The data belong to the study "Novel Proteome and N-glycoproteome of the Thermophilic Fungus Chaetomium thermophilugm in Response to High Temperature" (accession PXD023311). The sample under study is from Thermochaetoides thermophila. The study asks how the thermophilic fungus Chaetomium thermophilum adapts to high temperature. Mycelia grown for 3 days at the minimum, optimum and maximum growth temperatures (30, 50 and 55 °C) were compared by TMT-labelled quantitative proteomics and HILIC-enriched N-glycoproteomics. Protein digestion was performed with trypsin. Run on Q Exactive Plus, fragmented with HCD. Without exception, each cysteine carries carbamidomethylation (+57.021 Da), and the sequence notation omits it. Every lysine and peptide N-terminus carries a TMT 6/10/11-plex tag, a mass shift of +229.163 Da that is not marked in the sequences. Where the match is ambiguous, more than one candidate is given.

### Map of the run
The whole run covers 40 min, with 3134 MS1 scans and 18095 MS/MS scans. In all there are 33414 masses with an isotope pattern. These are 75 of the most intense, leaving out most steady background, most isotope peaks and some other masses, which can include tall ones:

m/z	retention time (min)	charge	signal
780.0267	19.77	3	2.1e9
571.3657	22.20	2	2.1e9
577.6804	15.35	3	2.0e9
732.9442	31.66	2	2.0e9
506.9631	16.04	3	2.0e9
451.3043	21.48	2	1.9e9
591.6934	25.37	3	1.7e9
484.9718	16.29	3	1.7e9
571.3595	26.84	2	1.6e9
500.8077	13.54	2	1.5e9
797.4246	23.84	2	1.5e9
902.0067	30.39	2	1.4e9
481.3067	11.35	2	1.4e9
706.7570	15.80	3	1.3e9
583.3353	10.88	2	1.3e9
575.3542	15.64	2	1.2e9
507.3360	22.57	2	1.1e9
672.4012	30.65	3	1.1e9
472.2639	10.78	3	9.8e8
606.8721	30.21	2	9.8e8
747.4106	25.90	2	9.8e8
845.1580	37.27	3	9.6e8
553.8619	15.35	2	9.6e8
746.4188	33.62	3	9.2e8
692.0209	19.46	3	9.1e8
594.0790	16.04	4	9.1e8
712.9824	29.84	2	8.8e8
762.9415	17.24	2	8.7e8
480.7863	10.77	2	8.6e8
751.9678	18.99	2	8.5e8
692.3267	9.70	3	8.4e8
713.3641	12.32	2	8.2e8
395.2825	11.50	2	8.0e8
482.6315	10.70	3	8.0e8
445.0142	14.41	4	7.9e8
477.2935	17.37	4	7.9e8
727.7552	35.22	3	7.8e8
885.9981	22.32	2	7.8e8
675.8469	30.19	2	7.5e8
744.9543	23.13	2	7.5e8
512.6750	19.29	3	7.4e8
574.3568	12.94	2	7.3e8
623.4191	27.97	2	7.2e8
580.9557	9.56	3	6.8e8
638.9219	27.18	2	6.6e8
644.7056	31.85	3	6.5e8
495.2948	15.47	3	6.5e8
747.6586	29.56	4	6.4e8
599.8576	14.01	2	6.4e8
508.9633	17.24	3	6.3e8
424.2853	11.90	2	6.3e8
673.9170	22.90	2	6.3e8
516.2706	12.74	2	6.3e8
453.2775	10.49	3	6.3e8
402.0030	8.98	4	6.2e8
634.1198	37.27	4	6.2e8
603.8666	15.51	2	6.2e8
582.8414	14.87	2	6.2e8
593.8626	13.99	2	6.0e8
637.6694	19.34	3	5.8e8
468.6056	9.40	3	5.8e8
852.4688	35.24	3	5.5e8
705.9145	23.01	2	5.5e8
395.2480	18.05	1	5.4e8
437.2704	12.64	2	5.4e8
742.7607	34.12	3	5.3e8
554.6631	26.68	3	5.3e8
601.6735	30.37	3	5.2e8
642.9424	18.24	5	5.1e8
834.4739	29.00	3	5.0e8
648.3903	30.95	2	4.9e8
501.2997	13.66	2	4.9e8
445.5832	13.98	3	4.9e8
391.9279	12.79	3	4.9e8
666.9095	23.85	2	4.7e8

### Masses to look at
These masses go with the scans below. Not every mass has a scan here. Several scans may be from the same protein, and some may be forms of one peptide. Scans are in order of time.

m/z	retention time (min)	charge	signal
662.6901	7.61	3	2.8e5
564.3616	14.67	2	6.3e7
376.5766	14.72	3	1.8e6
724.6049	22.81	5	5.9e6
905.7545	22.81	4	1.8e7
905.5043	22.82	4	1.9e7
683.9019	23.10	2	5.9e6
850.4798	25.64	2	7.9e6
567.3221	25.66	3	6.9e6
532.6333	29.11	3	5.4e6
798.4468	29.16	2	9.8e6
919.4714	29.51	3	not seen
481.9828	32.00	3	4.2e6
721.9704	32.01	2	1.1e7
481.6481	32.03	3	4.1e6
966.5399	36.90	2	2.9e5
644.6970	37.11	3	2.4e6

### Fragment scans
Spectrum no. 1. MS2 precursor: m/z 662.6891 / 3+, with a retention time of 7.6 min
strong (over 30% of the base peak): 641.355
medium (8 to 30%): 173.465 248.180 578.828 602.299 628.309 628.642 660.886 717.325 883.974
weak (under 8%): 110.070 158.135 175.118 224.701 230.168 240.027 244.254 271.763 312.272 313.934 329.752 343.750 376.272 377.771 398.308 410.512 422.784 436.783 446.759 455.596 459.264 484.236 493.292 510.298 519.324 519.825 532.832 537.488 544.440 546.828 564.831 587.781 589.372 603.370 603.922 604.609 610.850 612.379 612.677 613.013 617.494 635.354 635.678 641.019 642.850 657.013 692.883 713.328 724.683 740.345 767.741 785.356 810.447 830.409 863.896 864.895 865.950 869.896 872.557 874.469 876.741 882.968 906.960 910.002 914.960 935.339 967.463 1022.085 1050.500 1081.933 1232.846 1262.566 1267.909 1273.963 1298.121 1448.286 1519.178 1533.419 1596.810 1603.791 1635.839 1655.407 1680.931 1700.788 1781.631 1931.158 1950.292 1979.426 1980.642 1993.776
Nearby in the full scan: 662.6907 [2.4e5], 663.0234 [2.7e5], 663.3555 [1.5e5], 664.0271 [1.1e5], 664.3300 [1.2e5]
Best candidate: KVGEM[+15.9949]HIN[+0.9840]NNAQR
P(correct): 0.99
Lower-ranked matches: none
Protein: Uncharacterized protein (CTHT_0001800, G0RZ59, Chaetomium thermophilum)
Peak annotations: 110.070 is immonium H; 175.118 is y1; 230.168 is tag ion; 343.750 is b2^2; 436.783 is b4^2; 484.236 is y8^2; 510.298 is b5^2; 578.828 is b6^2; 602.299 is y5; 641.355 is p-64^3; 657.013 is p-17^3; 692.883 is b8^2; 717.325 is y6; 830.409 is y7; 872.557 is b4; 967.463 is y8; 1050.500 is y9-64

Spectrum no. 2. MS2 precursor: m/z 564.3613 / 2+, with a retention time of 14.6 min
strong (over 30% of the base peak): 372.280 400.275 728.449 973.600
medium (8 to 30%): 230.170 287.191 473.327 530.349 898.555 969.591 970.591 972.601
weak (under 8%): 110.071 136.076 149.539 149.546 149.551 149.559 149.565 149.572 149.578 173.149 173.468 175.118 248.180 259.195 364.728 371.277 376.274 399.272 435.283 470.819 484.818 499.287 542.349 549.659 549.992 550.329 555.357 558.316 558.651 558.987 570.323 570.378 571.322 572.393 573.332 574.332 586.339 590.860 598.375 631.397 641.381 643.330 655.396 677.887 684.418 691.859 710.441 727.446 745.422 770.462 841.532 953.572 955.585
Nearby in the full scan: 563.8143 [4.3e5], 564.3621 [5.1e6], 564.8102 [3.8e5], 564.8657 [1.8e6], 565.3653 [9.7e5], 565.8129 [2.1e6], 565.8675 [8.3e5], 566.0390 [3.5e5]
Best candidate: GIPTGPK
P(correct): 0.99
Lower-ranked matches: none
Protein: Uncharacterized protein (CTHT_0001800, G0RZ59, Chaetomium thermophilum)
Peak annotations: 230.170 is tag ion; 259.195 is a1; 287.191 is b1; 364.728 is y5^2; 372.280 is a2; 376.274 is y1; 400.275 is b2; 473.327 is y2; 530.349 is y3; 555.357 is p-18^2; 570.378 is a4; 598.375 is b4; 631.397 is y4; 655.396 is b5; 710.441 is y5-18; 728.449 is y5; 841.532 is y6

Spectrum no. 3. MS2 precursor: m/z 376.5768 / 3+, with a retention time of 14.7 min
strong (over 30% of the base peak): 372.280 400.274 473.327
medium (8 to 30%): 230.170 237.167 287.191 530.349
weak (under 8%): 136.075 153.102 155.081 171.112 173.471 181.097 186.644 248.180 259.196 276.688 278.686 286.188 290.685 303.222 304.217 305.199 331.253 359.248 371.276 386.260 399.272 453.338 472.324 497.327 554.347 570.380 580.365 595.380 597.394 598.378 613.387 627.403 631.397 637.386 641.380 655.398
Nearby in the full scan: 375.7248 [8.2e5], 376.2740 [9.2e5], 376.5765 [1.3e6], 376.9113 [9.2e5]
The same neutral mass as scan 2, in a different charge state and at about the same time. Recurring here: scan 2's b1, b2, b4, b5, y2, y3 and y4.
Best candidate: GIPTGPK
P(correct): 0.99
Lower-ranked matches: none
Protein: Uncharacterized protein (CTHT_0001800, G0RZ59, Chaetomium thermophilum)
Peak annotations: 155.081 is internal-GP; 230.170 is tag ion; 237.167 is y2^2; 259.196 is a1; 287.191 is b1; 359.248 is y1-17; 372.280 is a2; 400.274 is b2; 473.327 is y2; 497.327 is b3; 530.349 is y3; 570.380 is a4; 580.365 is b4-18; 598.378 is b4; 613.387 is y4-18; 627.403 is a5; 631.397 is y4; 637.386 is b5-18; 655.398 is b5

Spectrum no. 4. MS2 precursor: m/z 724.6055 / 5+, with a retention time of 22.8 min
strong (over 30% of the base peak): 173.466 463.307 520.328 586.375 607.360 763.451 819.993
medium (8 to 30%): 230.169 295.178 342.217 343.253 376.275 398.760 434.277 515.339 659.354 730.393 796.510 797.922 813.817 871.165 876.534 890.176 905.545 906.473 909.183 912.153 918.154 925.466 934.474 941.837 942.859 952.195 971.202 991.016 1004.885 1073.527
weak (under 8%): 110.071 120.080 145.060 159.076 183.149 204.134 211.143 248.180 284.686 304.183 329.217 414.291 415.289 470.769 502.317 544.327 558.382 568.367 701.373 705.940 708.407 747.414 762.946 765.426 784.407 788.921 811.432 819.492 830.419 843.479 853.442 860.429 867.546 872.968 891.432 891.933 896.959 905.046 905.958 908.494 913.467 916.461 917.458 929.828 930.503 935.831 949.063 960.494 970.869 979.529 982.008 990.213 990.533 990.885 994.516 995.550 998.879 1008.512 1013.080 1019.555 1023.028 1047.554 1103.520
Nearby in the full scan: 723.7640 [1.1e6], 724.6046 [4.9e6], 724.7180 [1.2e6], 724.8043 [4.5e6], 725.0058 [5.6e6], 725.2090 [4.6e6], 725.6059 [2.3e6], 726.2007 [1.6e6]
Best candidate: LATAPLAGEKDLLGSEGKGDGGEGTSGSK
P(correct): 0.99
Lower-ranked matches: none
Protein: Eukaryotic translation initiation factor 3 subunit F (CTHT_0051990, G0SDJ3, Chaetomium thermophilum)
Peak annotations: 145.060 is internal-GS; 159.076 is internal-GT; 183.149 is internal-PL-28; 211.143 is internal-PL; 230.169 is tag ion; 295.178 is y4-18^2; 304.183 is y4^2; 343.253 is b1; 376.275 is y1; 414.291 is b2; 463.307 is y2; 502.317 is y3-18; 515.339 is b3; 520.328 is y3; 544.327 is internal-GEK; 558.382 is a4; 568.367 is b4-18; 586.375 is b4; 607.360 is y4; 659.354 is internal-GEKD; 705.940 is b10^2; 708.407 is y5; 747.414 is y6-18; 763.451 is b11^2; 765.426 is y6; 788.921 is y13-18^2; 796.510 is b6; 797.922 is y13^2; 813.817 is b18^3; 819.993 is b12^2; 853.442 is y14-18^2; 867.546 is b7; 871.165 is b20^3; 876.534 is b13^2; 890.176 is b21^3; 896.959 is y15-18^2; 905.046 is b14^2; 905.545 is b14^2 iso1; 905.958 is y15^2; 909.183 is b22^3; 918.154 is y22^3; 925.466 is y16-18^2; 934.474 is y16^2; 941.837 is y23^3; 952.195 is b23^3; 971.202 is b24^3; 979.529 is y24^3; 982.008 is y17-18^2; 991.016 is y17^2; 1004.885 is b25^3; 1008.512 is y9; 1013.080 is b16^2; 1047.554 is y18^2

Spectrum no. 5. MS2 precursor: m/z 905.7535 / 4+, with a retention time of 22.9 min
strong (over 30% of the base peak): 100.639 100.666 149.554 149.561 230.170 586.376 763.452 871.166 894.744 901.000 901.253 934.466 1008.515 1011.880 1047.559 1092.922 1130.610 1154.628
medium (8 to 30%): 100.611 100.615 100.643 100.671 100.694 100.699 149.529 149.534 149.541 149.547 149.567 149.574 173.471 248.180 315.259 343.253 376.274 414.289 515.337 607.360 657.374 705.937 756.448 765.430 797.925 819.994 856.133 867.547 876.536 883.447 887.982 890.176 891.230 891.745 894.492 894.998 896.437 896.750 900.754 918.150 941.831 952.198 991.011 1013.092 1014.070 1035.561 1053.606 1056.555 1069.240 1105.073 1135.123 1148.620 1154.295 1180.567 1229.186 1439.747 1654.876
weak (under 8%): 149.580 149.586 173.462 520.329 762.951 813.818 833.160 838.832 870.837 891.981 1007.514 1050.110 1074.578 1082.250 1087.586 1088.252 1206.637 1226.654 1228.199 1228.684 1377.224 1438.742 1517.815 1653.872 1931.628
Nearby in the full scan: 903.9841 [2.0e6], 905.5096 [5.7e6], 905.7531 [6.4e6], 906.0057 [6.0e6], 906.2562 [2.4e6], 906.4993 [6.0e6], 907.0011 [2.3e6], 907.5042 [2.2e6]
Best candidate: LATAPLAGEKDLLGSEGKGDGGEGTSGSK picked at isotope +1
P(correct): 0.99
Lower-ranked matches: none
Protein: Eukaryotic translation initiation factor 3 subunit F (CTHT_0051990, G0SDJ3, Chaetomium thermophilum)
Peak annotations: 230.170 is tag ion; 315.259 is a1; 343.253 is b1; 376.274 is y1; 414.289 is b2; 515.337 is b3; 520.329 is y3; 586.376 is b4; 607.360 is y4; 705.937 is b10^2; 763.452 is b11^2; 765.430 is y6; 797.925 is y13^2; 813.818 is b18^3; 819.994 is b12^2; 856.133 is y20^3; 867.547 is b7; 871.166 is b20^3; 876.536 is b13^2; 890.176 is b21^3; 901.000 is p-18^4; 901.253 is p-17^4; 918.150 is y22^3; 934.466 is y16^2; 941.831 is y23^3; 952.198 is b23^3; 991.011 is y17^2; 1008.515 is y9; 1011.880 is y25^3; 1013.092 is b16^2; 1035.561 is y26^3; 1047.559 is y18^2; 1053.606 is b9; 1069.240 is y27^3; 1092.922 is y28^3; 1105.073 is y19^2; 1180.567 is y11

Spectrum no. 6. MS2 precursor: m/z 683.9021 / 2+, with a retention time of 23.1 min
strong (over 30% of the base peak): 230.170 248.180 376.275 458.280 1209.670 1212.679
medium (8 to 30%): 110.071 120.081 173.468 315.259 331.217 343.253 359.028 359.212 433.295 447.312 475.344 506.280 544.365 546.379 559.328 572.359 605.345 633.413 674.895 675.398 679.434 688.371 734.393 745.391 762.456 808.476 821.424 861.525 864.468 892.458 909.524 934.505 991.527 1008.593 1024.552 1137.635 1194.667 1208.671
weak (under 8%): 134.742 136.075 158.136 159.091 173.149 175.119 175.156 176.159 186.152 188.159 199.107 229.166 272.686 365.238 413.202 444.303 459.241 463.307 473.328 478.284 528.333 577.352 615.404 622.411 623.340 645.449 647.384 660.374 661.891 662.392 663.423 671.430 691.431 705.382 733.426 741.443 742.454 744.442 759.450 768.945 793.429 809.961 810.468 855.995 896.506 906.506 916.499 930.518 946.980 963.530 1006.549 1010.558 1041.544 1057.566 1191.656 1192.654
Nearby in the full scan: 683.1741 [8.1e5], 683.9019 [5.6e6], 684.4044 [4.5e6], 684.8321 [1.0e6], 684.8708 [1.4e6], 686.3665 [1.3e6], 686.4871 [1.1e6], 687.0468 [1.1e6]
Best candidate: EFVESLGK
P(correct): 0.99
Lower-ranked matches: none
Protein: non-specific serine/threonine protein kinase (CTHT_0000300, G0RXT3, Chaetomium thermophilum)
Peak annotations: 120.081 is immonium F; 230.170 is tag ion; 331.217 is a1; 359.212 is b1; 376.275 is y1; 433.295 is y2; 478.284 is a2; 506.280 is b2; 546.379 is y3; 577.352 is a3; 605.345 is b3; 615.404 is y4-18; 633.413 is y4; 674.895 is p-18^2; 675.398 is p-18^2 iso1; 734.393 is b4; 744.442 is y5-18; 762.456 is y5; 793.429 is a5; 821.424 is b5; 861.525 is y6; 906.506 is a6; 916.499 is b6-18; 934.505 is b6; 963.530 is a7; 991.527 is b7; 1008.593 is y7

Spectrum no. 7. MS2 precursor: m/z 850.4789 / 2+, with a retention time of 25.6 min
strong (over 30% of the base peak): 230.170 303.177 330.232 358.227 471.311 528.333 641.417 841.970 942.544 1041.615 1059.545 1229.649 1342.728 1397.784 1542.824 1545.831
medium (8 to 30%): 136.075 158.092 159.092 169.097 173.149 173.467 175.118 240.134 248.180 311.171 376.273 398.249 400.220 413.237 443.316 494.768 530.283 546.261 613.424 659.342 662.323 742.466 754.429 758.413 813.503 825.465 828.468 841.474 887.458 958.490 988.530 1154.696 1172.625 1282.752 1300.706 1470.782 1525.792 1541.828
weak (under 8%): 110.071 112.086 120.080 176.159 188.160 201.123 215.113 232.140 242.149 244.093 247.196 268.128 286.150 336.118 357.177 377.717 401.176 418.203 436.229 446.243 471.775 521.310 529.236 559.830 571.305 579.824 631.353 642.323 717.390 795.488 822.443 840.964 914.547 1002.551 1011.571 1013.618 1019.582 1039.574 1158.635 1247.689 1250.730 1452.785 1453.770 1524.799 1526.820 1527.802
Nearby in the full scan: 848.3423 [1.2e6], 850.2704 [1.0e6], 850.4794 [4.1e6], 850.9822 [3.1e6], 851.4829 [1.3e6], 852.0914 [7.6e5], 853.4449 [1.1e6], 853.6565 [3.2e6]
Best candidate: QLGITAEVIQDAGR
P(correct): 0.99
Lower-ranked matches: none
Protein: peptidyl-tRNA hydrolase (CTHT_0002220, G0RZA0, Chaetomium thermophilum)
Peak annotations: 112.086 is immonium R-17; 158.092 is y1-17; 175.118 is y1; 215.113 is y2-17; 230.170 is tag ion; 232.140 is y2; 242.149 is internal-IQ; 244.093 is internal-QD; 286.150 is y3-17; 303.177 is y3; 330.232 is a1; 357.177 is internal-IQD; 358.227 is b1; 401.176 is y4-17; 413.237 is internal-AEVI; 418.203 is y4; 443.316 is a2; 471.311 is b2; 528.333 is b3; 529.236 is y5-17; 546.261 is y5; 613.424 is a4; 641.417 is b4; 642.323 is y6-17; 659.342 is y6; 742.466 is b5; 758.413 is y7; 795.488 is b6-18; 813.503 is b6; 841.474 is p-18^2; 841.970 is p-17^2; 887.458 is y8; 914.547 is a7; 942.544 is b7; 958.490 is y9; 1013.618 is a8; 1041.615 is b8; 1059.545 is y10; 1154.696 is b9; 1172.625 is y11; 1229.649 is y12; 1282.752 is b10; 1342.728 is y13; 1397.784 is b11

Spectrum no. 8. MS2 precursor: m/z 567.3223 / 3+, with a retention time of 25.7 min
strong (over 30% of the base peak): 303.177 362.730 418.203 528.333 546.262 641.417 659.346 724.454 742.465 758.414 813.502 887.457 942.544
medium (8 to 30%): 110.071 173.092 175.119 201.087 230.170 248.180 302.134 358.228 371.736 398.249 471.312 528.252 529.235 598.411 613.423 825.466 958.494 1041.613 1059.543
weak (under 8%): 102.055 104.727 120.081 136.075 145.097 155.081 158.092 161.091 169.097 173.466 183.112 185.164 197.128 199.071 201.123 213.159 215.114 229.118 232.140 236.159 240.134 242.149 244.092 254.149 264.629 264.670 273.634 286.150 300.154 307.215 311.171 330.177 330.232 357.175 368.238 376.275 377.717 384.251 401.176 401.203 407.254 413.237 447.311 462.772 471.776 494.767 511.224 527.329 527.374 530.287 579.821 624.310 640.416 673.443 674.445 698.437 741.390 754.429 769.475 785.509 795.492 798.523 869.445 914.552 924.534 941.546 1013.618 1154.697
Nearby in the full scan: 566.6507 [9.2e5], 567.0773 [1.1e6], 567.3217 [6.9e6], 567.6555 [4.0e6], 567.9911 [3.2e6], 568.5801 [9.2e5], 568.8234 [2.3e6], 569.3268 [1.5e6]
The same neutral mass as scan 7, at another charge and at about the same time. Recurring here: scan 7's y3, y4, y5, y6, y7, y8, y9 and y10.
Best candidate: QLGITAEVIQDAGR
P(correct): 0.99
Lower-ranked matches: none
Protein: peptidyl-tRNA hydrolase (CTHT_0002220, G0RZA0, Chaetomium thermophilum)
Peak annotations: 102.055 is immonium E; 145.097 is internal-TA-28; 155.081 is internal-TA-18; 158.092 is y1-17; 173.092 is internal-TA; 175.119 is y1; 185.164 is internal-VI-28; 201.087 is internal-AE; 201.123 is internal-EV-28; 213.159 is internal-VI; 215.114 is y2-17; 229.118 is internal-EV; 230.170 is tag ion; 232.140 is y2; 242.149 is internal-IQ; 244.092 is internal-QD; 264.629 is y5-18^2; 273.634 is y5^2; 286.150 is y3-17; 300.154 is internal-AEV; 302.134 is internal-TAE; 303.177 is y3; 330.177 is y6^2; 330.232 is a1; 357.175 is internal-IQD; 358.228 is b1; 401.176 is y4-17; 401.203 is internal-TAEV; 413.237 is internal-AEVI; 418.203 is y4; 471.312 is b2; 528.252 is y5-18; 528.333 is b3; 529.235 is y5-17; 546.262 is y5; 613.423 is a4; 641.417 is b4; 659.346 is y6; 724.454 is b5-18; 741.390 is y7-17; 742.465 is b5; 758.414 is y7; 785.509 is a6; 795.492 is b6-18; 813.502 is b6; 869.445 is y8-18; 887.457 is y8; 914.552 is a7; 924.534 is b7-18; 942.544 is b7; 958.494 is y9; 1013.618 is a8; 1041.613 is b8; 1059.543 is y10; 1154.697 is b9

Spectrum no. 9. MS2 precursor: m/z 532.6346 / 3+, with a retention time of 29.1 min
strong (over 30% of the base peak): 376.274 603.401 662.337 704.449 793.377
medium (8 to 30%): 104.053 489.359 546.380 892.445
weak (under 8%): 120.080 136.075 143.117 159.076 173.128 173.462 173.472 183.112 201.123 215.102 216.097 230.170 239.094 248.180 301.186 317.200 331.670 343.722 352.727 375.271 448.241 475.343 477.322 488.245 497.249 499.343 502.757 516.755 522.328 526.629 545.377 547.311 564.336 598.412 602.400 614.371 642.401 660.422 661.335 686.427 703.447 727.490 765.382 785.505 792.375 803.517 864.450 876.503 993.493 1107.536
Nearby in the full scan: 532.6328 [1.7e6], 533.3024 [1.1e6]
Best candidate: SMVDMVTGGLK
P(correct): 0.99
Lower-ranked matches: none
Protein: peptidyl-tRNA hydrolase (CTHT_0002220, G0RZA0, Chaetomium thermophilum)
Peak annotations: 104.053 is immonium M; 159.076 is internal-TG; 173.128 is internal-VT-28; 183.112 is internal-VT-18; 201.123 is internal-VT; 215.102 is internal-VD; 216.097 is internal-TGG; 230.170 is tag ion; 317.200 is b1; 343.722 is y5-18^2; 352.727 is y5^2; 376.274 is y1; 448.241 is b2; 489.359 is y2; 526.629 is p-18^3; 546.380 is y3; 547.311 is b3; 603.401 is y4; 662.337 is b4; 704.449 is y5; 765.382 is a5; 785.505 is y6-18; 793.377 is b5; 803.517 is y6; 864.450 is a6; 892.445 is b6; 993.493 is b7; 1107.536 is b9

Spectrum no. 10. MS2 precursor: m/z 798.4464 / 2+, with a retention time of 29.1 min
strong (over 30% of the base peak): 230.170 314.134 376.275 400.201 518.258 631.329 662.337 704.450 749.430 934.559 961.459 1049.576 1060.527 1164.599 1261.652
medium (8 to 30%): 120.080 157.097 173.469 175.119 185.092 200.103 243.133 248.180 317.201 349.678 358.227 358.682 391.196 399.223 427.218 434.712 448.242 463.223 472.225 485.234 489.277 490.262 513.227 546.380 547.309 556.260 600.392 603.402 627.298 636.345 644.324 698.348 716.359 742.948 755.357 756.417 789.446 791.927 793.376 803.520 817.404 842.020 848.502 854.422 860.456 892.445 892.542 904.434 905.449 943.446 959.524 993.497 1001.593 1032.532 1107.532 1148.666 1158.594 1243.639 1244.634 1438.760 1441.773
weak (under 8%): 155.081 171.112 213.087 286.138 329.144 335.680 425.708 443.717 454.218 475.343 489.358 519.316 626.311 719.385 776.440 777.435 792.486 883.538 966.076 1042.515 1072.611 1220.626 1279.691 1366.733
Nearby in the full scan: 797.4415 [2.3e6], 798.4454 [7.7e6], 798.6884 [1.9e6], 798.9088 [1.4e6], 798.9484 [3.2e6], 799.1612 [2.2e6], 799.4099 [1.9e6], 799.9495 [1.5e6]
The same neutral mass as scan 9, at another charge and at about the same time. Recurring here: that scan's b7, b9, y1, y2, y3, y4, y5 and y6.
Best candidate: SMVDMVTGGLK
P(correct): 0.99
Lower-ranked matches: none
Protein: peptidyl-tRNA hydrolase (CTHT_0002220, G0RZA0, Chaetomium thermophilum)
Peak annotations: 230.170 is tag ion; 317.201 is b1; 376.275 is y1; 448.242 is b2; 489.358 is y2; 519.316 is a3; 546.380 is y3; 547.309 is b3; 603.402 is y4; 644.324 is b4-18; 662.337 is b4; 704.450 is y5; 789.446 is p-18^2; 793.376 is b5; 803.520 is y6; 892.445 is b6; 934.559 is y7; 993.497 is b7; 1049.576 is y8; 1107.532 is b9; 1220.626 is b10; 1279.691 is y10

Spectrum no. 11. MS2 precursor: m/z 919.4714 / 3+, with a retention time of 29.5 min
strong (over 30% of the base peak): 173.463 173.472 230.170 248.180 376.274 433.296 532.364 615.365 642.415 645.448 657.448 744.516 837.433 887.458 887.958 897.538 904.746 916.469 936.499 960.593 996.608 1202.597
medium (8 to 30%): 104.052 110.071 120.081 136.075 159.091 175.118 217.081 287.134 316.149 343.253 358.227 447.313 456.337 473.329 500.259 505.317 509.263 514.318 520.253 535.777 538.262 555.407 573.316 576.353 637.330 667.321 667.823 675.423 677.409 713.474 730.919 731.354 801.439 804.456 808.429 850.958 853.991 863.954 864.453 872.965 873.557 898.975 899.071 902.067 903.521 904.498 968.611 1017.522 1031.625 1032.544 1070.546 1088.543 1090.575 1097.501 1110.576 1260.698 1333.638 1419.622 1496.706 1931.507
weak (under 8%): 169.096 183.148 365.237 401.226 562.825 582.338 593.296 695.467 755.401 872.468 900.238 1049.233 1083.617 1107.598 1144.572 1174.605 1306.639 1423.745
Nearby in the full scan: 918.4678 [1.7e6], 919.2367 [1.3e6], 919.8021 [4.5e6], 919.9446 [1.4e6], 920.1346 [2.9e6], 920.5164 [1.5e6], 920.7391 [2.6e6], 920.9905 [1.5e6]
Best candidate: GLNTWDTANMYGN[+0.9840]GASEVIVGK
P(correct): 0.90
Lower-ranked matches: none
Protein: Putative aryl-alcohol protein (CTHT_0046570, G0S9N9, Chaetomium thermophilum)
Peak annotations: 104.052 is immonium M; 136.075 is immonium Y; 159.091 is immonium W; 230.170 is tag ion; 287.134 is internal-TAN; 316.149 is internal-SEV; 376.274 is y1; 433.296 is y2; 514.318 is b3; 532.364 is y3; 615.365 is b4; 645.448 is y4; 744.516 is y5; 801.439 is b5; 873.557 is y6; 916.469 is b6; 960.593 is y7; 1017.522 is b7; 1031.625 is y8; 1070.546 is b8-18; 1174.605 is a9; 1202.597 is b9; 1260.698 is y11; 1333.638 is b10; 1496.706 is b11

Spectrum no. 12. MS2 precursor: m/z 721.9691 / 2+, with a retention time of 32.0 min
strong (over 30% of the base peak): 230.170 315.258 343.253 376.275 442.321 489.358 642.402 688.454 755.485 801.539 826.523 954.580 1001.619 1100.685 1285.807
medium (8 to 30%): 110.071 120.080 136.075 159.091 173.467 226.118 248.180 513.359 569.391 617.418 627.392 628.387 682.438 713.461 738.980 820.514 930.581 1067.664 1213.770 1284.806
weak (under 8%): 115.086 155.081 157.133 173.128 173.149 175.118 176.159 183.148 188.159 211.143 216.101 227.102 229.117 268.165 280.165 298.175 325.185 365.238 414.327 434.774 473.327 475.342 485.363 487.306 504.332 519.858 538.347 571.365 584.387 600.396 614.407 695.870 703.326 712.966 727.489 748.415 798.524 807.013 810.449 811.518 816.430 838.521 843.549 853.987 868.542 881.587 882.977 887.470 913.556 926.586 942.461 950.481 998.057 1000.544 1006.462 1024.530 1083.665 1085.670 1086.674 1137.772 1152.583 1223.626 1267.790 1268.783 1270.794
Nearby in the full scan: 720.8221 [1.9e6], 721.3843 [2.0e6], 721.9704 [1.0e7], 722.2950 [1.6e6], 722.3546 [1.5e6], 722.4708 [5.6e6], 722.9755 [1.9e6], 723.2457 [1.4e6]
Best candidate: IVAELAQLK
P(correct): 0.99
Lower-ranked matches: none
Protein: Sugar phosphate phosphatase (CTHT_0068600, G0SH40, Chaetomium thermophilum)
Peak annotations: 230.170 is tag ion; 315.258 is a1; 343.253 is b1; 376.275 is y1; 414.327 is a2; 442.321 is b2; 485.363 is a3; 489.358 is y2; 513.359 is b3; 600.396 is y3-17; 614.407 is a4; 617.418 is y3; 642.402 is b4; 688.454 is y4; 712.966 is p-18^2; 713.461 is p-17^2; 727.489 is a5; 755.485 is b5; 798.524 is a6; 801.539 is y5; 826.523 is b6; 913.556 is y6-17; 926.586 is a7; 930.581 is y6; 954.580 is b7; 1001.619 is y7; 1067.664 is b8; 1083.665 is y8-17; 1100.685 is y8

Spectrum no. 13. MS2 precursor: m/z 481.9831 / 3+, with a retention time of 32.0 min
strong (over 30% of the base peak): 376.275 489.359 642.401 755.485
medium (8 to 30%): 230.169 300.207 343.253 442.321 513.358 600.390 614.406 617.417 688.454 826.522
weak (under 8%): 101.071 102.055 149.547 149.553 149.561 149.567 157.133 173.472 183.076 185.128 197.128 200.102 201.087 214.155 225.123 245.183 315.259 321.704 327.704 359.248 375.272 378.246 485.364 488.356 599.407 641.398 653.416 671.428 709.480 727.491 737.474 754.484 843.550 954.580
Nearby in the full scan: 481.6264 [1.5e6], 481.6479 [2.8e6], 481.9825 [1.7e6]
Best candidate: IVAELAQLK picked at isotope +1
P(correct): 0.99
Lower-ranked matches: none
Protein: Sugar phosphate phosphatase (CTHT_0068600, G0SH40, Chaetomium thermophilum)
Peak annotations: 101.071 is immonium Q; 102.055 is immonium E; 157.133 is internal-LA-28; 183.076 is internal-AE-18; 185.128 is internal-LA; 200.102 is internal-AQ; 201.087 is internal-AE; 230.169 is tag ion; 245.183 is y2^2; 315.259 is a1; 343.253 is b1; 359.248 is y1-17; 376.275 is y1; 442.321 is b2; 485.364 is a3; 489.359 is y2; 513.358 is b3; 599.407 is y3-18; 600.390 is y3-17; 614.406 is a4; 617.417 is y3; 642.401 is b4; 671.428 is y4-17; 688.454 is y4; 727.491 is a5; 737.474 is b5-18; 755.485 is b5; 826.522 is b6; 954.580 is b7

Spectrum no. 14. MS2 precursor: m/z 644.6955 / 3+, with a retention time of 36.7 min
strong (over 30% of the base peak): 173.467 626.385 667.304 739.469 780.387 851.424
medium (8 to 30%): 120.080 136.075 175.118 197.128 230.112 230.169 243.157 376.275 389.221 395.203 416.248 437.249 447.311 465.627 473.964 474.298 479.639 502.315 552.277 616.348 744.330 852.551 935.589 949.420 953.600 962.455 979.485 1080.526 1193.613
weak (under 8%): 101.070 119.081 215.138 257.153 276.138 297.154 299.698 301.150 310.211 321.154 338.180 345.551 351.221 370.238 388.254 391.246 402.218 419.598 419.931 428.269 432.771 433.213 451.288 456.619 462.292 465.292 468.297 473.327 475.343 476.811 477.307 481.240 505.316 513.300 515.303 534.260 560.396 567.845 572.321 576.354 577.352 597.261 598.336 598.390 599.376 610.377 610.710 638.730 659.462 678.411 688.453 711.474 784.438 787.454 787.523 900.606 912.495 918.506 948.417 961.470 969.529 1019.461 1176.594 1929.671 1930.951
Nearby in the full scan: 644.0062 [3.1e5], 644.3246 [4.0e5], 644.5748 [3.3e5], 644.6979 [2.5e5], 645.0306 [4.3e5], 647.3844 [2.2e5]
Best candidate: WPIILTQAIDDVYR
P(correct): 0.99
Lower-ranked matches: none
Protein: Sugar phosphate phosphatase (CTHT_0068600, G0SH40, Chaetomium thermophilum)
Peak annotations: 101.070 is immonium Q; 136.075 is immonium Y; 175.118 is y1; 197.128 is internal-LT-18; 215.138 is internal-LT; 230.112 is internal-TQ; 230.169 is tag ion; 301.150 is internal-TQA; 321.154 is y2-17; 338.180 is y2; 388.254 is a1; 416.248 is b1; 437.249 is y3; 481.240 is y8-18^2; 513.300 is b2; 534.260 is y4-18; 552.277 is y4; 598.390 is a3; 626.385 is b3; 667.304 is y5; 711.474 is a4; 739.469 is b4; 780.387 is y6; 851.424 is y7; 852.551 is b5; 935.589 is b6-18; 953.600 is b6; 961.470 is y8-18; 962.455 is y8-17; 979.485 is y8; 1080.526 is y9; 1176.594 is y10-17; 1193.613 is y10

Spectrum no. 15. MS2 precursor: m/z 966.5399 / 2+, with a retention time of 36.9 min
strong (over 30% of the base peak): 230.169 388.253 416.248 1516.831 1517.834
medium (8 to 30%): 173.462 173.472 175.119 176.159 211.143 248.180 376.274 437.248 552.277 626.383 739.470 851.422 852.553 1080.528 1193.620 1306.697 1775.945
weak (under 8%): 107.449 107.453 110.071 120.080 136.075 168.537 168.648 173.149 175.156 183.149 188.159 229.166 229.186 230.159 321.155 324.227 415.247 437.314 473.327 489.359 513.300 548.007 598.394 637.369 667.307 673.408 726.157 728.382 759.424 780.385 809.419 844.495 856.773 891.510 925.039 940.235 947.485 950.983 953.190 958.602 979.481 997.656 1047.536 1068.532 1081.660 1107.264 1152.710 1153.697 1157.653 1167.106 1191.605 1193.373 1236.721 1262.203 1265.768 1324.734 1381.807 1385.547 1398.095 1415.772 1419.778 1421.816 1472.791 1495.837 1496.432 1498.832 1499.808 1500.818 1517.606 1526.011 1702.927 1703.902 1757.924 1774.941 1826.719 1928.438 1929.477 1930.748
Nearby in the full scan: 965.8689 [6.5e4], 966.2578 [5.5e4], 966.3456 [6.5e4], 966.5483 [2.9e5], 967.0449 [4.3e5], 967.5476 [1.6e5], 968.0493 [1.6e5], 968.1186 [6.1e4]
The same neutral mass as scan 14, in a different charge state and at about the same time. Recurring here: that scan's y3, y4, y5, y6, y7, y8, y9 and y10.
Best candidate: WPIILTQAIDDVYR
P(correct): 0.99
Lower-ranked matches: none
Protein: Sugar phosphate phosphatase (CTHT_0068600, G0SH40, Chaetomium thermophilum)
Peak annotations: 136.075 is immonium Y; 175.119 is y1; 183.149 is internal-PI-28; 211.143 is internal-PI; 230.169 is tag ion; 321.155 is y2-17; 324.227 is internal-PII; 388.253 is a1; 416.248 is b1; 437.248 is y3; 437.314 is internal-PIIL; 513.300 is b2; 552.277 is y4; 598.394 is a3; 626.383 is b3; 667.307 is y5; 739.470 is b4; 780.385 is y6; 851.422 is y7; 852.553 is b5; 979.481 is y8; 1080.528 is y9; 1081.660 is b7; 1193.620 is y10; 1265.768 is b9; 1306.697 is y11; 1419.778 is y12; 1495.837 is b11; 1498.832 is y13-18; 1499.808 is y13-17; 1500.818 is y13-17 iso1; 1516.831 is y13; 1517.834 is y13 iso1

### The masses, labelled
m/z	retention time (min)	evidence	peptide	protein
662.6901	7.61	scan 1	KVGEM[+15.9949]HIN[+0.9840]NNAQR	Uncharacterized protein (G0RZ59)
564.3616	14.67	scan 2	GIPTGPK	Uncharacterized protein (G0RZ59)
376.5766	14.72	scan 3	GIPTGPK	Uncharacterized protein (G0RZ59)
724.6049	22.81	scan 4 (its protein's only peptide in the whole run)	LATAPLAGEKDLLGSEGKGDGGEGTSGSK	Eukaryotic translation initiation factor 3 subunit F (G0SDJ3) (rests on one peptide)
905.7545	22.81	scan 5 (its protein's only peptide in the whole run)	LATAPLAGEKDLLGSEGKGDGGEGTSGSK picked at isotope +1	Eukaryotic translation initiation factor 3 subunit F (G0SDJ3) (rests on one peptide)
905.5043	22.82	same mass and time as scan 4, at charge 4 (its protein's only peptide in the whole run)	LATAPLAGEKDLLGSEGKGDGGEGTSGSK	Eukaryotic translation initiation factor 3 subunit F (G0SDJ3) (rests on one peptide)
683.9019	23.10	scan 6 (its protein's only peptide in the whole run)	EFVESLGK	non-specific serine/threonine protein kinase (G0RXT3) (rests on one peptide)
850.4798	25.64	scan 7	QLGITAEVIQDAGR	peptidyl-tRNA hydrolase (G0RZA0)
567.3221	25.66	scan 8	QLGITAEVIQDAGR	peptidyl-tRNA hydrolase (G0RZA0)
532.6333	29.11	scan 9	SMVDMVTGGLK	peptidyl-tRNA hydrolase (G0RZA0)
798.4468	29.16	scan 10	SMVDMVTGGLK	peptidyl-tRNA hydrolase (G0RZA0)
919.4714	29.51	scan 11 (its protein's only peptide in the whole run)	GLNTWDTANMYGN[+0.9840]GASEVIVGK	Putative aryl-alcohol protein (G0S9N9) (rests on one peptide)
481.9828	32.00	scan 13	IVAELAQLK picked at isotope +1	Sugar phosphate phosphatase (G0SH40)
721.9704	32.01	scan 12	IVAELAQLK	Sugar phosphate phosphatase (G0SH40)
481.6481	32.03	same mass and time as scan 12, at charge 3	IVAELAQLK	Sugar phosphate phosphatase (G0SH40)
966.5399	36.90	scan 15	WPIILTQAIDDVYR	Sugar phosphate phosphatase (G0SH40)
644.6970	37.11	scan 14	WPIILTQAIDDVYR	Sugar phosphate phosphatase (G0SH40)

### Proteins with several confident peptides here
- Scans 1, 2 and 3: 2 peptides of Uncharacterized protein (CTHT_0001800, G0RZ59, Chaetomium thermophilum). These scans cover residues 319-325 and 409-421 of its 588 residues.
- Scans 7, 8, 9 and 10: 2 peptides of peptidyl-tRNA hydrolase (CTHT_0002220, G0RZA0, Chaetomium thermophilum). These scans cover residues 192-205 and 224-234 of its 236 residues.
- Scans 12, 13, 14 and 15: 2 peptides of Sugar phosphate phosphatase (CTHT_0068600, G0SH40, Chaetomium thermophilum). These scans cover residues 28-41 and 58-66 of its 475 residues.